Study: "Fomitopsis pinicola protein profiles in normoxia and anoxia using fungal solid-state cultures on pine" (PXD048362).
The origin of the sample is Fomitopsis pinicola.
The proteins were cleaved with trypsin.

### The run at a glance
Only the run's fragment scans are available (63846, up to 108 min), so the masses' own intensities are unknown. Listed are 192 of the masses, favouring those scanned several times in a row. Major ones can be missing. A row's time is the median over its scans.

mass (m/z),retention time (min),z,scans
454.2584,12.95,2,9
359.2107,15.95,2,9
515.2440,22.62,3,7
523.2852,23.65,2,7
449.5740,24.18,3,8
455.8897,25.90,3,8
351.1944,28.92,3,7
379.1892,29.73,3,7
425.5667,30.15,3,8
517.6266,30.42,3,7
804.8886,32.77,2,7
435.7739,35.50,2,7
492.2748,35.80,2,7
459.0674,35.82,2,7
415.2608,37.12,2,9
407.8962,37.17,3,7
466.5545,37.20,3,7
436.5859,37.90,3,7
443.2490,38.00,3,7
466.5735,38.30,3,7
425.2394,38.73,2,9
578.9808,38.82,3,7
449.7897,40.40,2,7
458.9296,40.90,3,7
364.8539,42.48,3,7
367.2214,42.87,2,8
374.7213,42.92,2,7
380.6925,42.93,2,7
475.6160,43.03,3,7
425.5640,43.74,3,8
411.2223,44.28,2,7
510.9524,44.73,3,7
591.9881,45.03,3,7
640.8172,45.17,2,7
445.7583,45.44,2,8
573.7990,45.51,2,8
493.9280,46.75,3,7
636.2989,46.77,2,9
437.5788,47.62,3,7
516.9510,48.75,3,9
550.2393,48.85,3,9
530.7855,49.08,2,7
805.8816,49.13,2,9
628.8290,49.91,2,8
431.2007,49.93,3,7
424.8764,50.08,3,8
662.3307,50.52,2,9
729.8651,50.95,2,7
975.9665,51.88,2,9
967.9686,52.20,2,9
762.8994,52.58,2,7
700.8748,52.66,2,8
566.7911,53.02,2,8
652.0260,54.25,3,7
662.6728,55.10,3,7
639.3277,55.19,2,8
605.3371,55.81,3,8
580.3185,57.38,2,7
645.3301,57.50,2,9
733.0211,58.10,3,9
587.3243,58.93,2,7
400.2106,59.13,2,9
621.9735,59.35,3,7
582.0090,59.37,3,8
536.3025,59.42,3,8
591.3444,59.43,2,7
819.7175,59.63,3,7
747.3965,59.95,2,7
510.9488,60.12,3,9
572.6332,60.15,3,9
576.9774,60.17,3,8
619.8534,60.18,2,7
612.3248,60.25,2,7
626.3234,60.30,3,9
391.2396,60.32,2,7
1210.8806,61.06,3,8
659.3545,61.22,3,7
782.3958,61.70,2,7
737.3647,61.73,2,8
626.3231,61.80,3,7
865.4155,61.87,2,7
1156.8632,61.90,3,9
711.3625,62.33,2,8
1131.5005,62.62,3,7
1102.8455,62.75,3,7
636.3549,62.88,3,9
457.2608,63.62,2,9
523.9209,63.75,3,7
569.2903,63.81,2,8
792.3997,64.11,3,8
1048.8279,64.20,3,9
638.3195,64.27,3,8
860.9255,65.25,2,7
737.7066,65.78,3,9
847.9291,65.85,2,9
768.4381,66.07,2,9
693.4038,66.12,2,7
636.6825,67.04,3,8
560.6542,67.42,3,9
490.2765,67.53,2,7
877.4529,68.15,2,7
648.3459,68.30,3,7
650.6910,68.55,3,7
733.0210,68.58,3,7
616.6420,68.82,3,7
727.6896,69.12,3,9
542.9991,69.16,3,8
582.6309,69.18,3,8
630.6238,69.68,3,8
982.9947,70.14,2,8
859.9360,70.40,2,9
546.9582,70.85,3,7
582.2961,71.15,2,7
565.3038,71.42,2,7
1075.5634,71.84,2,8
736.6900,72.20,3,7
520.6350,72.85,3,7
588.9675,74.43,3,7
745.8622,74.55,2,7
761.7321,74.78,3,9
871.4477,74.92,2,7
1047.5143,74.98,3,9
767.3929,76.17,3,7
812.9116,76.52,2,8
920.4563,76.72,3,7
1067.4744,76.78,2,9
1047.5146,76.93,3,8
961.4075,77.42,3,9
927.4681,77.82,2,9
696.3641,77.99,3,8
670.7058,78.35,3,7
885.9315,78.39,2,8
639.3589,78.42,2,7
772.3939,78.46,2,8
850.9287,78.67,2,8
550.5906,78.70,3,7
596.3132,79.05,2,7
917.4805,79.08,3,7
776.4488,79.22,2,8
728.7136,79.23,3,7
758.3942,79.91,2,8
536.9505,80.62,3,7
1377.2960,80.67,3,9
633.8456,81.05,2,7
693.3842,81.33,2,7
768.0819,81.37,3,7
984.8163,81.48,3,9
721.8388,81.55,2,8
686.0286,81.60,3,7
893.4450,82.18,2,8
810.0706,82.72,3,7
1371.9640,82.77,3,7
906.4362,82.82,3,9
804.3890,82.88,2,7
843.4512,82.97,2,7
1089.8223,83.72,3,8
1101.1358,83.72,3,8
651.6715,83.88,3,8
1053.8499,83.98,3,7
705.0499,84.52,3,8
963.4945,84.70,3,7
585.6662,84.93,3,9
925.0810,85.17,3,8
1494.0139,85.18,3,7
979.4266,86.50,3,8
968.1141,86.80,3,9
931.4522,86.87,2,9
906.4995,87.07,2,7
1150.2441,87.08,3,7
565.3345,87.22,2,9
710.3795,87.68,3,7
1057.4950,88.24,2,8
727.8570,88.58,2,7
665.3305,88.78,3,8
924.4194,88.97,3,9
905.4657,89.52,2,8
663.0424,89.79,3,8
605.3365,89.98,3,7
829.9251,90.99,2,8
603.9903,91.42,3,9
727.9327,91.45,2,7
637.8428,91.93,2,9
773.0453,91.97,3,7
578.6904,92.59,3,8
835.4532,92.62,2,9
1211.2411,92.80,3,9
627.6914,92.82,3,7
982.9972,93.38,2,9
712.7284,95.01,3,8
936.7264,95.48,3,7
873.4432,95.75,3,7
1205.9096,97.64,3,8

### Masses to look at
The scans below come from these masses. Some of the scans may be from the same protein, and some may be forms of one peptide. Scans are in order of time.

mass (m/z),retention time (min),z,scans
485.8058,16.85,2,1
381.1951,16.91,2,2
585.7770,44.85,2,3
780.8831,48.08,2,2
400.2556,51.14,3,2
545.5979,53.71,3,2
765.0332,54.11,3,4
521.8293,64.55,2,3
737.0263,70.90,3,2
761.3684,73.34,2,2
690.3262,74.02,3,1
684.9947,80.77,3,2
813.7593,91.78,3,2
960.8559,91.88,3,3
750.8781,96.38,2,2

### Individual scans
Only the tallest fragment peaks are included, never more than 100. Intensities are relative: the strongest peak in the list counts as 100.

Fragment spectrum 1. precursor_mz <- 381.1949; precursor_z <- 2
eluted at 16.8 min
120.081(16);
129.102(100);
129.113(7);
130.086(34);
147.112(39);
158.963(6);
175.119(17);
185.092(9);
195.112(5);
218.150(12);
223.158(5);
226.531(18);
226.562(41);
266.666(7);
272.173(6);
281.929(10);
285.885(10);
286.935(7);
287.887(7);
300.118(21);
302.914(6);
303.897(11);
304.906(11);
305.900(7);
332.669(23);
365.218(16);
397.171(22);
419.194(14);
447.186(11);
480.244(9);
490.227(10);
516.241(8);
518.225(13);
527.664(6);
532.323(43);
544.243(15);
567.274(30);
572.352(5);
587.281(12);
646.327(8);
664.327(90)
Leading candidate: PPSDFAK (almost certain, 99%)
Protein: beta-glucosidase (FOMPIDRAFT_80649, S8DU32, Fomitopsis schrenkii)
Peak identities: y1 at 147.112 | y2 at 218.150 | y3 at 365.218 | y4 at 480.244 | y5 at 567.274 | y6 at 664.327 | y6^2 at 332.669 | b2 at 195.112 | b4 at 397.171 | b5 at 544.243 | y1-H2O at 129.102 | y1-NH3 at 130.086 | y6-H2O at 646.327 | a5 at 516.241 | int. PS at 185.092 | int. PSD at 300.118 | int. PSDF at 447.186 | int. PSDFA at 518.225 | Imm-F at 120.081

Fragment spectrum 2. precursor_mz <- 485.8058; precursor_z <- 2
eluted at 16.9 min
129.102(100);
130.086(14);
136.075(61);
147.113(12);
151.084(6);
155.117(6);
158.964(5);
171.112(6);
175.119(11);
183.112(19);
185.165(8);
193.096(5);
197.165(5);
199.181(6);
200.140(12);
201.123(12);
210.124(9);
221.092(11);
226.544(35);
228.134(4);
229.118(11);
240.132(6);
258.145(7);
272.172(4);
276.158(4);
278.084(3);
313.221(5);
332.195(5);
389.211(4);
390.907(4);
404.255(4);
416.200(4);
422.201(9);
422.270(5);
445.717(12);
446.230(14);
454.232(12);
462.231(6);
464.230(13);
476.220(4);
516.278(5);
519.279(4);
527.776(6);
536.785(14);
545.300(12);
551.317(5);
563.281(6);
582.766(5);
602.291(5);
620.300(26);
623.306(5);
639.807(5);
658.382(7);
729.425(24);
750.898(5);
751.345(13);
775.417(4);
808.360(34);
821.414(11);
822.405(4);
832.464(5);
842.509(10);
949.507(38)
Leading candidate: KIAIVGGNAK (almost certain, 99%)
Protein: beta-glucosidase (FOMPIDRAFT_80649, S8DU32, Fomitopsis schrenkii)
Peak identities: y1 at 147.113 | y3 at 332.195 | y4 at 389.211 | y5 at 446.230 | y6 at 545.300 | y7 at 658.382 | y8 at 729.425 | y9 at 842.509 | b3 at 313.221 | y1-H2O at 129.102 | y1-NH3 at 130.086 | y2-H2O at 200.140 | y2-NH3 at 201.123

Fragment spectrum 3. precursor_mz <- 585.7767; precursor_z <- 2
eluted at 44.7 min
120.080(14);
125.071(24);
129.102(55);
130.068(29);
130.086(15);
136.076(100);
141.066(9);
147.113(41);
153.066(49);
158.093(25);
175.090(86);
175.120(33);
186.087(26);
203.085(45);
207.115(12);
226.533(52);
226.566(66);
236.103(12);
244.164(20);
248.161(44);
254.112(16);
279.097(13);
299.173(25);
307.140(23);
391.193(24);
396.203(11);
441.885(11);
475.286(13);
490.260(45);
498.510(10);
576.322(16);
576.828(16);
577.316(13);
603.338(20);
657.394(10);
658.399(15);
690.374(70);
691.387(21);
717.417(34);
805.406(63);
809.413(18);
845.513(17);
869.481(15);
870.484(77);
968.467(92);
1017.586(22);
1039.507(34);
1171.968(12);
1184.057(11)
Leading candidate: MAYDSIVSER (almost certain, 99%)
Protein: beta-glucosidase (FOMPIDRAFT_80649, S8DU32, Fomitopsis schrenkii)
Peak identities: y1 at 175.120 | y3 at 391.193 | y4 at 490.260 | y5 at 603.338 | y6 at 690.374 | y7 at 805.406 | y8 at 968.467 | y9 at 1039.507 | b2 at 203.085 | y1-NH3 at 158.093 | a2 at 175.090 | int. YD at 279.097 | Imm-Y at 136.076

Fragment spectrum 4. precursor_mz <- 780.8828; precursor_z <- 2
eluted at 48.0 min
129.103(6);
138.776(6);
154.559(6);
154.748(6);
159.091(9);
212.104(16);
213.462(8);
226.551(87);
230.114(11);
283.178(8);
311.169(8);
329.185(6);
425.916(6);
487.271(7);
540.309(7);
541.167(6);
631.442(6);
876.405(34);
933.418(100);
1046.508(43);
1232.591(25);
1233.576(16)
Leading candidate: AASVWLGPTC[Carbamidomethyl]NTQR (highly likely, 90%)
Protein: beta-glucosidase (FOMPIDRAFT_80649, S8DU32, Fomitopsis schrenkii)
Peak identities: y7 at 876.405 | y8 at 933.418 | y9 at 1046.508 | y10 at 1232.591 | b3 at 230.114 | b4 at 329.185 | b3-H2O at 212.104 | b4-H2O at 311.169 | Imm-W at 159.091

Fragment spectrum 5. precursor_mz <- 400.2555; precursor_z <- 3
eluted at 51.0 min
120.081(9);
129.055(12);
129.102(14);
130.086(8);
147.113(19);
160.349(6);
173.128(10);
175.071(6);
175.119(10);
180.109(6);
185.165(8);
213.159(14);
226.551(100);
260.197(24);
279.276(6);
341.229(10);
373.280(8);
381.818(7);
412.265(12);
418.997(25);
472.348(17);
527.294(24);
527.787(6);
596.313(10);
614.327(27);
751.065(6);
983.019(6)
Leading candidate: RLAADSIVLLK (almost certain, 99%)
Protein: beta-glucosidase (FOMPIDRAFT_80649, S8DU32, Fomitopsis schrenkii)
Peak identities: y1 at 147.113 | y2 at 260.197 | y3 at 373.280 | y4 at 472.348 | b3 at 341.229 | b4 at 412.265 | b5 at 527.294 | b6 at 614.327 | y1-H2O at 129.102 | y1-NH3 at 130.086 | b6-H2O at 596.313

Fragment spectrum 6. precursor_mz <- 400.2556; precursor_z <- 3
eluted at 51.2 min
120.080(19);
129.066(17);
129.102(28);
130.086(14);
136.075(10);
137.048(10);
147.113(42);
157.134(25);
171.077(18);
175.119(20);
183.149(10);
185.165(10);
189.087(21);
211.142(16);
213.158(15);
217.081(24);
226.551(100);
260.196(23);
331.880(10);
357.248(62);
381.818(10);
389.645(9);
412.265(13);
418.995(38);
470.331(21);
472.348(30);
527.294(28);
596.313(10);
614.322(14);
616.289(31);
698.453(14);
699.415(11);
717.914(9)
Same precursor as scan 5 and at about the same time. Shared peaks include scan 5's b4, b5, b6, y1, y2 and y4.
Leading candidate: RLAADSIVLLK (almost certain, 99%)
Protein: beta-glucosidase (FOMPIDRAFT_80649, S8DU32, Fomitopsis schrenkii)
Peak identities: y1 at 147.113 | y2 at 260.196 | y4 at 472.348 | b4 at 412.265 | b5 at 527.294 | b6 at 614.322 | y1-H2O at 129.102 | y1-NH3 at 130.086 | b6-H2O at 596.313

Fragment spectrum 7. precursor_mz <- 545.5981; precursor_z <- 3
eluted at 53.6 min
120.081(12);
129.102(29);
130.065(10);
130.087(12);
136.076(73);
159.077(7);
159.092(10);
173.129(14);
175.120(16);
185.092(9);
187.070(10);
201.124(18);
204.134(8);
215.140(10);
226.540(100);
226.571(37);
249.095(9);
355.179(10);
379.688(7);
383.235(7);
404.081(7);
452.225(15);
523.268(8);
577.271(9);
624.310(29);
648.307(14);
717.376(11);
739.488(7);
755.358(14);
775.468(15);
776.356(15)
Leading candidate: YAKPWAYMTAYNR (almost certain, 99%)
Protein: beta-glucosidase (FOMPIDRAFT_80649, S8DU32, Fomitopsis schrenkii)
Peak identities: y1 at 175.120 | y3 at 452.225 | y4 at 523.268 | y5 at 624.310 | y6 at 755.358 | b6 at 717.376 | int. PWA at 355.179 | Imm-Y at 136.076 | Imm-W at 159.092

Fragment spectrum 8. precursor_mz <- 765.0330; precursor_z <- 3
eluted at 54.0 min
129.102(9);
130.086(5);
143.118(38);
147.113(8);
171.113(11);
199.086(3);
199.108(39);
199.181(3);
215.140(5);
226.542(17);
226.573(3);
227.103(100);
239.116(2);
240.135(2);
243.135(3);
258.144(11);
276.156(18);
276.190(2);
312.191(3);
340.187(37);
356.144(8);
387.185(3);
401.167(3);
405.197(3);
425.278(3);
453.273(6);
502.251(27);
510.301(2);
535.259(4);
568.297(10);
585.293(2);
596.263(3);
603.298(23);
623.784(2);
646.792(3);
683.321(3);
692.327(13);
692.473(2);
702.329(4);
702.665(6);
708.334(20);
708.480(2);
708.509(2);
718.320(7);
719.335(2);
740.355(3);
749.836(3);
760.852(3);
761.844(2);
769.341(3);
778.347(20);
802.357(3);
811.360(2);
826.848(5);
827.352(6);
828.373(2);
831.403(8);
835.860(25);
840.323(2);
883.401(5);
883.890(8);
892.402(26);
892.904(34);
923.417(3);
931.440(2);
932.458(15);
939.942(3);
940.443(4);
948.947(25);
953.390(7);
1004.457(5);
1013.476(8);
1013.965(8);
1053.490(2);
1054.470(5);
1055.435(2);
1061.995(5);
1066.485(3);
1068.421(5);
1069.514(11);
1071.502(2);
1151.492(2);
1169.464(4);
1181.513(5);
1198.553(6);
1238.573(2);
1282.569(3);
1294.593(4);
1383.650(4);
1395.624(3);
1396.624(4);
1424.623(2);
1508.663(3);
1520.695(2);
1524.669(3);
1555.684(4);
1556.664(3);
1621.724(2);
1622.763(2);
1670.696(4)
Leading candidate: AVPEILDGDGQEHTLDTPEEK (almost certain, 99%)
Protein: beta-glucosidase (FOMPIDRAFT_80649, S8DU32, Fomitopsis schrenkii)
Peak identities: y1 at 147.113 | y2 at 276.156 | y3 at 405.197 | y4 at 502.251 | y5 at 603.298 | y6 at 718.320 | y7 at 831.403 | y8 at 932.458 | y9 at 1069.514 | y9^2 at 535.259 | y10 at 1198.553 | y12 at 1383.650 | y12^2 at 692.327 | y13^2 at 749.836 | y14 at 1555.684 | y14^2 at 778.347 | y15 at 1670.696 | y15^2 at 835.860 | y16^2 at 892.402 | y17^2 at 948.947 | y18^2 at 1013.476 | y19^2 at 1061.995 | y19^3 at 708.334 | b2 at 171.113 | y1-H2O at 129.102 | y1-NH3 at 130.086 | y2-H2O at 258.144 | y3-H2O at 387.185 | y5-H2O at 585.293 | y12-H2O^2 at 683.321 | y14-H2O^2 at 769.341 | y15-H2O^2 at 826.848 | y15-NH3^2 at 827.352 | y16-H2O^2 at 883.401 | y16-NH3^2 at 883.890 | y17-H2O^2 at 939.942 | y17-NH3^2 at 940.443 | y18-H2O^2 at 1004.457 | y19-NH3^2 at 1053.490 | a2 at 143.118 | int. TP at 199.108 | int. TL at 215.140 | int. PE at 227.103 | int. HT at 239.116 | int. EI at 243.135 | int. PEI at 340.187 | int. PEE at 356.144 | int. LDGD at 401.167 | int. PEIL at 453.273 | int. PEILD at 568.297 | y16^2 isotope at 892.904

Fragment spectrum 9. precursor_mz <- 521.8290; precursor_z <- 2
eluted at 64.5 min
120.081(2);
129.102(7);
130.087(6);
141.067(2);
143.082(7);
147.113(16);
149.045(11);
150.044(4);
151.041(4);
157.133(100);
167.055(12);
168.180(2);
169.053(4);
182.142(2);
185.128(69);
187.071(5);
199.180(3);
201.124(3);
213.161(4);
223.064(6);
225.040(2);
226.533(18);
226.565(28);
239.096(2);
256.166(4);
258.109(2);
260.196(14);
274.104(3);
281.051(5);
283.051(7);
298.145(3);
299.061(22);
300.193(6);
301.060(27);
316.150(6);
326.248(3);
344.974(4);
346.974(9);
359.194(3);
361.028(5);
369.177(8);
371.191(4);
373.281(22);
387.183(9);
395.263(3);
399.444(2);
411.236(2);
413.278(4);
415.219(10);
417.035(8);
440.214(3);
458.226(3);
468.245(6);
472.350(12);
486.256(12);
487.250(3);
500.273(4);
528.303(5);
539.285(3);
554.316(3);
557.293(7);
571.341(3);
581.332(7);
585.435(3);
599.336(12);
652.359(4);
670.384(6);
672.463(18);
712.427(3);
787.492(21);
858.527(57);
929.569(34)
Relative to scan 5, this peptide measures about 156.10 Da lighter. Recurring here: scan 5's y1, y2, y3 and y4. Moved by the same mass: scan 5's b3 to 185.128 (b2 here), b4 to 256.166 (b3 here), b5 to 371.191 (b4 here), b6 to 458.226 (b5 here).
Leading candidate: LAADSIVLLK (almost certain, 99%)
Protein: beta-glucosidase (FOMPIDRAFT_80649, S8DU32, Fomitopsis schrenkii)
Peak identities: y1 at 147.113 | y2 at 260.196 | y3 at 373.281 | y4 at 472.350 | y5 at 585.435 | y6 at 672.463 | y7 at 787.492 | y8 at 858.527 | y9 at 929.569 | b2 at 185.128 | b3 at 256.166 | b4 at 371.191 | b5 at 458.226 | b7 at 670.384 | y1-H2O at 129.102 | y1-NH3 at 130.087 | b5-H2O at 440.214 | b7-H2O at 652.359 | a2 at 157.133 | int. AA at 143.082 | int. AD at 187.071 | int. SI at 201.124 | int. IV at 213.161 | int. AAD at 258.109 | int. ADS at 274.104 | int. SIV at 300.193 | int. DSI at 316.150 | int. SIVL at 413.278 | int. DSIV at 415.219

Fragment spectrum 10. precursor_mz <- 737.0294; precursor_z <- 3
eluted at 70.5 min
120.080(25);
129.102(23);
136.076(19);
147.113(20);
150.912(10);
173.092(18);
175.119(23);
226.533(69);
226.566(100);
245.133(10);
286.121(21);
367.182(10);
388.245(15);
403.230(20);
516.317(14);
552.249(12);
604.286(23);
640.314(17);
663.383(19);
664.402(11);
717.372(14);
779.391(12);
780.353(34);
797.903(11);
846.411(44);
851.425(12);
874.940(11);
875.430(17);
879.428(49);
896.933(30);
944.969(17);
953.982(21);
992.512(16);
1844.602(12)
Leading candidate: ATMLTPSLDYDIFTHDGRR (highly likely, 90%)
Protein: beta-glucosidase (FOMPIDRAFT_80649, S8DU32, Fomitopsis schrenkii)
Peak identities: y1 at 175.119 | y3 at 388.245 | y10^2 at 640.314 | y14^2 at 846.411 | y15^2 at 896.933 | b2 at 173.092 | y16-NH3^2 at 944.969 | b3-H2O at 286.121 | Imm-F at 120.080 | Imm-Y at 136.076

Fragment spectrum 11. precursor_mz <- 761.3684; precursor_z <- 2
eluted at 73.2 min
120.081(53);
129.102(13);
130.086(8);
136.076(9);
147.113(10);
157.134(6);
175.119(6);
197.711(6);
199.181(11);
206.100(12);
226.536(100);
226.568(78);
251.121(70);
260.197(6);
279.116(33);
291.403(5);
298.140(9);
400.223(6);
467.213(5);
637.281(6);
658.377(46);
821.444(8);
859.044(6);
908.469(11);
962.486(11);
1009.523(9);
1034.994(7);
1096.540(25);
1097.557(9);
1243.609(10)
Leading candidate: MFFSTSYPAELTK (almost certain, 99%)
Protein: beta-glucosidase (FOMPIDRAFT_80649, S8DU32, Fomitopsis schrenkii)
Peak identities: y1 at 147.113 | y6 at 658.377 | y7 at 821.444 | y8 at 908.469 | y9 at 1009.523 | y10 at 1096.540 | y11 at 1243.609 | b2 at 279.116 | y1-H2O at 129.102 | y1-NH3 at 130.086 | a2 at 251.121 | int. PAE at 298.140 | Imm-F at 120.081 | Imm-Y at 136.076

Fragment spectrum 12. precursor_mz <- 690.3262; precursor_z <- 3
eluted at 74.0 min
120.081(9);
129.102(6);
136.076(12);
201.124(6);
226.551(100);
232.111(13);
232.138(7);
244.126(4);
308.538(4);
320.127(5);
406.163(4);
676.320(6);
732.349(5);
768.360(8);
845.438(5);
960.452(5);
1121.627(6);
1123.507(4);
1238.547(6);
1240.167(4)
Leading candidate: ATM[Oxidation]LTPSLDYDIFTHDGR (almost certain, 99%)
Protein: beta-glucosidase (FOMPIDRAFT_80649, S8DU32, Fomitopsis schrenkii)
Peak identities: y2 at 232.138 | y6 at 732.349 | y7 at 845.438 | y8 at 960.452 | y9 at 1123.507 | y10 at 1238.547 | y11^2 at 676.320 | y13^2 at 768.360 | b3 at 320.127 | Imm-F at 120.081 | Imm-Y at 136.076

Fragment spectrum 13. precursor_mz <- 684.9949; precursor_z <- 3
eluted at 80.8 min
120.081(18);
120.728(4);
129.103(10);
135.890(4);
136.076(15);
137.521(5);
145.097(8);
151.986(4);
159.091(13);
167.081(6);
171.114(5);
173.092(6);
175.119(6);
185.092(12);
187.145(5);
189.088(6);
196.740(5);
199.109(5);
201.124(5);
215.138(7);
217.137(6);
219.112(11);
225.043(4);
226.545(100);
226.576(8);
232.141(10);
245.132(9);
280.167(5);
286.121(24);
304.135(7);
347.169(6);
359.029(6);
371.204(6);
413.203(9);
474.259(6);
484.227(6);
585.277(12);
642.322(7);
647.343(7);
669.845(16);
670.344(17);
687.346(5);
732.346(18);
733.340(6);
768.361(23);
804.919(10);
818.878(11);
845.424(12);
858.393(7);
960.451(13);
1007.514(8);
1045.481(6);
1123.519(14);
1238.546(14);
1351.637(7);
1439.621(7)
Compared with scan 12, this peptide measures about 15.99 Da lighter. Shared peaks include that scan's y2, y6, y7, y8, y9, y10 and y13^2. Moved by the same mass: that scan's b3 to 304.135.
Leading candidate: ATMLTPSLDYDIFTHDGR (almost certain, 99%)
Protein: beta-glucosidase (FOMPIDRAFT_80649, S8DU32, Fomitopsis schrenkii)
Peak identities: y1 at 175.119 | y2 at 232.141 | y3 at 347.169 | y4 at 484.227 | y5 at 585.277 | y6 at 732.346 | y7 at 845.424 | y8 at 960.451 | y9 at 1123.519 | y10 at 1238.546 | y11 at 1351.637 | y13^2 at 768.361 | y14^2 at 818.878 | b2 at 173.092 | b3 at 304.135 | b3-H2O at 286.121 | a2 at 145.097 | int. PSLD at 413.203 | Imm-F at 120.081 | Imm-Y at 136.076

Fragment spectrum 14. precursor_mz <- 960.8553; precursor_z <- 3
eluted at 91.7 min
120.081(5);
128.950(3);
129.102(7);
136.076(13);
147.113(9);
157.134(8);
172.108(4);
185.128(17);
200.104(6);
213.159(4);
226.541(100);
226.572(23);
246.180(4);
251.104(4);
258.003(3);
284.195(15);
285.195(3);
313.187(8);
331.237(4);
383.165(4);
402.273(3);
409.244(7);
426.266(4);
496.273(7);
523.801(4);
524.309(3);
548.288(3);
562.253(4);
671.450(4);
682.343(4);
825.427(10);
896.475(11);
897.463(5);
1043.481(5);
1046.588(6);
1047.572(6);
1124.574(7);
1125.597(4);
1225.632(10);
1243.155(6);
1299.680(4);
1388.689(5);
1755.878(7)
Leading candidate: AIVLSGGGSAALKPSYFTNPYDGLVAALK (highly likely, 90%)
Protein: beta-glucosidase (FOMPIDRAFT_80649, S8DU32, Fomitopsis schrenkii)
Peak identities: y1 at 147.113 | y3 at 331.237 | y4 at 402.273 | y7 at 671.450 | y10 at 1046.588 | y10^2 at 523.801 | y16 at 1755.878 | b2 at 185.128 | b3 at 284.195 | y1-H2O at 129.102 | a2 at 157.134 | Imm-F at 120.081 | Imm-Y at 136.076
Another precursor seems to contribute: QAILSETGGGETTSC[Carbamidomethyl]YTDLASELSYVK, charge 3, m/z 960.79; its peaks: b2 at 200.104 | y2 at 246.180 | b3 at 313.187 | y3 at 409.244 | y8 at 896.475 | y11 at 1225.632 | y12 at 1388.689

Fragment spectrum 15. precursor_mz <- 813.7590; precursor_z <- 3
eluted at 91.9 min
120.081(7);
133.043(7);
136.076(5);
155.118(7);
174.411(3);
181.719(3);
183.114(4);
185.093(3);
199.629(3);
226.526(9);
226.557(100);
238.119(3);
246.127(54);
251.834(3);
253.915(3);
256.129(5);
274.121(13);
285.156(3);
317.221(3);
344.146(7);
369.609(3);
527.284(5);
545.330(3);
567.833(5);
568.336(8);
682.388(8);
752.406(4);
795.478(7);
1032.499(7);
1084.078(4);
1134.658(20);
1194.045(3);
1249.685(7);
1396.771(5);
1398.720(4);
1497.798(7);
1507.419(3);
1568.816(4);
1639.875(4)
Leading candidate: C[Carbamidomethyl]LPSATGLAATFDPELIHEVGLK (almost certain, 99%)
Protein: beta-glucosidase (FOMPIDRAFT_80649, S8DU32, Fomitopsis schrenkii)
Peak identities: y3 at 317.221 | y5 at 545.330 | y6 at 682.388 | y7 at 795.478 | y10 at 1134.658 | y10^2 at 567.833 | y11 at 1249.685 | y12 at 1396.771 | y13 at 1497.798 | y14 at 1568.816 | y15 at 1639.875 | b2 at 274.121 | a1 at 133.043 | a2 at 246.127 | int. PS at 185.093 | int. PSA-H2O at 238.119 | int. PSA at 256.129 | int. PSATGL at 527.284 | Imm-F at 120.081

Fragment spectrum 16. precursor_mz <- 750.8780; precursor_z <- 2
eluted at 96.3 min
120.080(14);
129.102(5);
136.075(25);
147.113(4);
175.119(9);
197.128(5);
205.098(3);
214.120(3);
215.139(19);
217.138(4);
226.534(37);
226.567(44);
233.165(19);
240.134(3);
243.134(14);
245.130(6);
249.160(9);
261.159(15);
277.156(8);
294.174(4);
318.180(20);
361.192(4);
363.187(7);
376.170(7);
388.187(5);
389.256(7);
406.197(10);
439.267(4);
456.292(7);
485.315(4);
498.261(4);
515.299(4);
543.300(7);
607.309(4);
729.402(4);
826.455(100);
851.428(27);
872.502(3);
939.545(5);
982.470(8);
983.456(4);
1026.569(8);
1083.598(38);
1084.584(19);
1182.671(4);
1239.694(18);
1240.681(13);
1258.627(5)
Leading candidate: EIYLMPFMISEK (almost certain, 99%)
Protein: beta-glucosidase (FOMPIDRAFT_80649, S8DU32, Fomitopsis schrenkii)
Peak identities: y1 at 147.113 | y3 at 363.187 | y5 at 607.309 | y7 at 851.428 | y8 at 982.470 | y10 at 1258.627 | b2 at 243.134 | b3 at 406.197 | y1-H2O at 129.102 | b3-H2O at 388.187 | a2 at 215.139 | int. MPF at 376.170 | Imm-F at 120.080 | Imm-Y at 136.075
Another precursor seems to contribute: LFGVGSIPWSPLAR, charge 2, m/z 750.42; its peaks: y1 at 175.119 | b2 at 261.159 | b3 at 318.180 | y4 at 456.292 | y6 at 729.402 | y7 at 826.455 | y8 at 939.545 | y9 at 1026.569 | y10 at 1083.598

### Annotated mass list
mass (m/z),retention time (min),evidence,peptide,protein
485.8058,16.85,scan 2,KIAIVGGNAK,beta-glucosidase (S8DU32)
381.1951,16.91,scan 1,PPSDFAK,beta-glucosidase (S8DU32)
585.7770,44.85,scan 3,MAYDSIVSER,beta-glucosidase (S8DU32)
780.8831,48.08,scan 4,AASVWLGPTC[Carbamidomethyl]NTQR,beta-glucosidase (S8DU32)
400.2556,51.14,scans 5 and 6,RLAADSIVLLK,beta-glucosidase (S8DU32)
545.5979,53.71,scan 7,YAKPWAYMTAYNR,beta-glucosidase (S8DU32)
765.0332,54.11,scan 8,AVPEILDGDGQEHTLDTPEEK,beta-glucosidase (S8DU32)
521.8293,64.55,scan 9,LAADSIVLLK,beta-glucosidase (S8DU32)
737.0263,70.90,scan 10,ATMLTPSLDYDIFTHDGRR,beta-glucosidase (S8DU32)
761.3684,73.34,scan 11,MFFSTSYPAELTK,beta-glucosidase (S8DU32)
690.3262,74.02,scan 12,ATM[Oxidation]LTPSLDYDIFTHDGR,beta-glucosidase (S8DU32)
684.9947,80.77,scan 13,ATMLTPSLDYDIFTHDGR,beta-glucosidase (S8DU32)
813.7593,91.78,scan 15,C[Carbamidomethyl]LPSATGLAATFDPELIHEVGLK,beta-glucosidase (S8DU32)
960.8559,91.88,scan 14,AIVLSGGGSAALKPSYFTNPYDGLVAALK,beta-glucosidase (S8DU32)
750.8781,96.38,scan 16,EIYLMPFMISEK,beta-glucosidase (S8DU32)

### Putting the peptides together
- Scans 1, 2, 3, 4, 5, 6, 7, 8, 9, 10, 11, 12, 13, 14, 15 and 16: 14 peptides of beta-glucosidase (FOMPIDRAFT_80649, S8DU32, Fomitopsis schrenkii). These scans cover residues 2-8, 68-90, 100-113, 164-173, 177-201, 293-313, 318-328, 345-383, 399-417 and 449-461 of its 862 residues.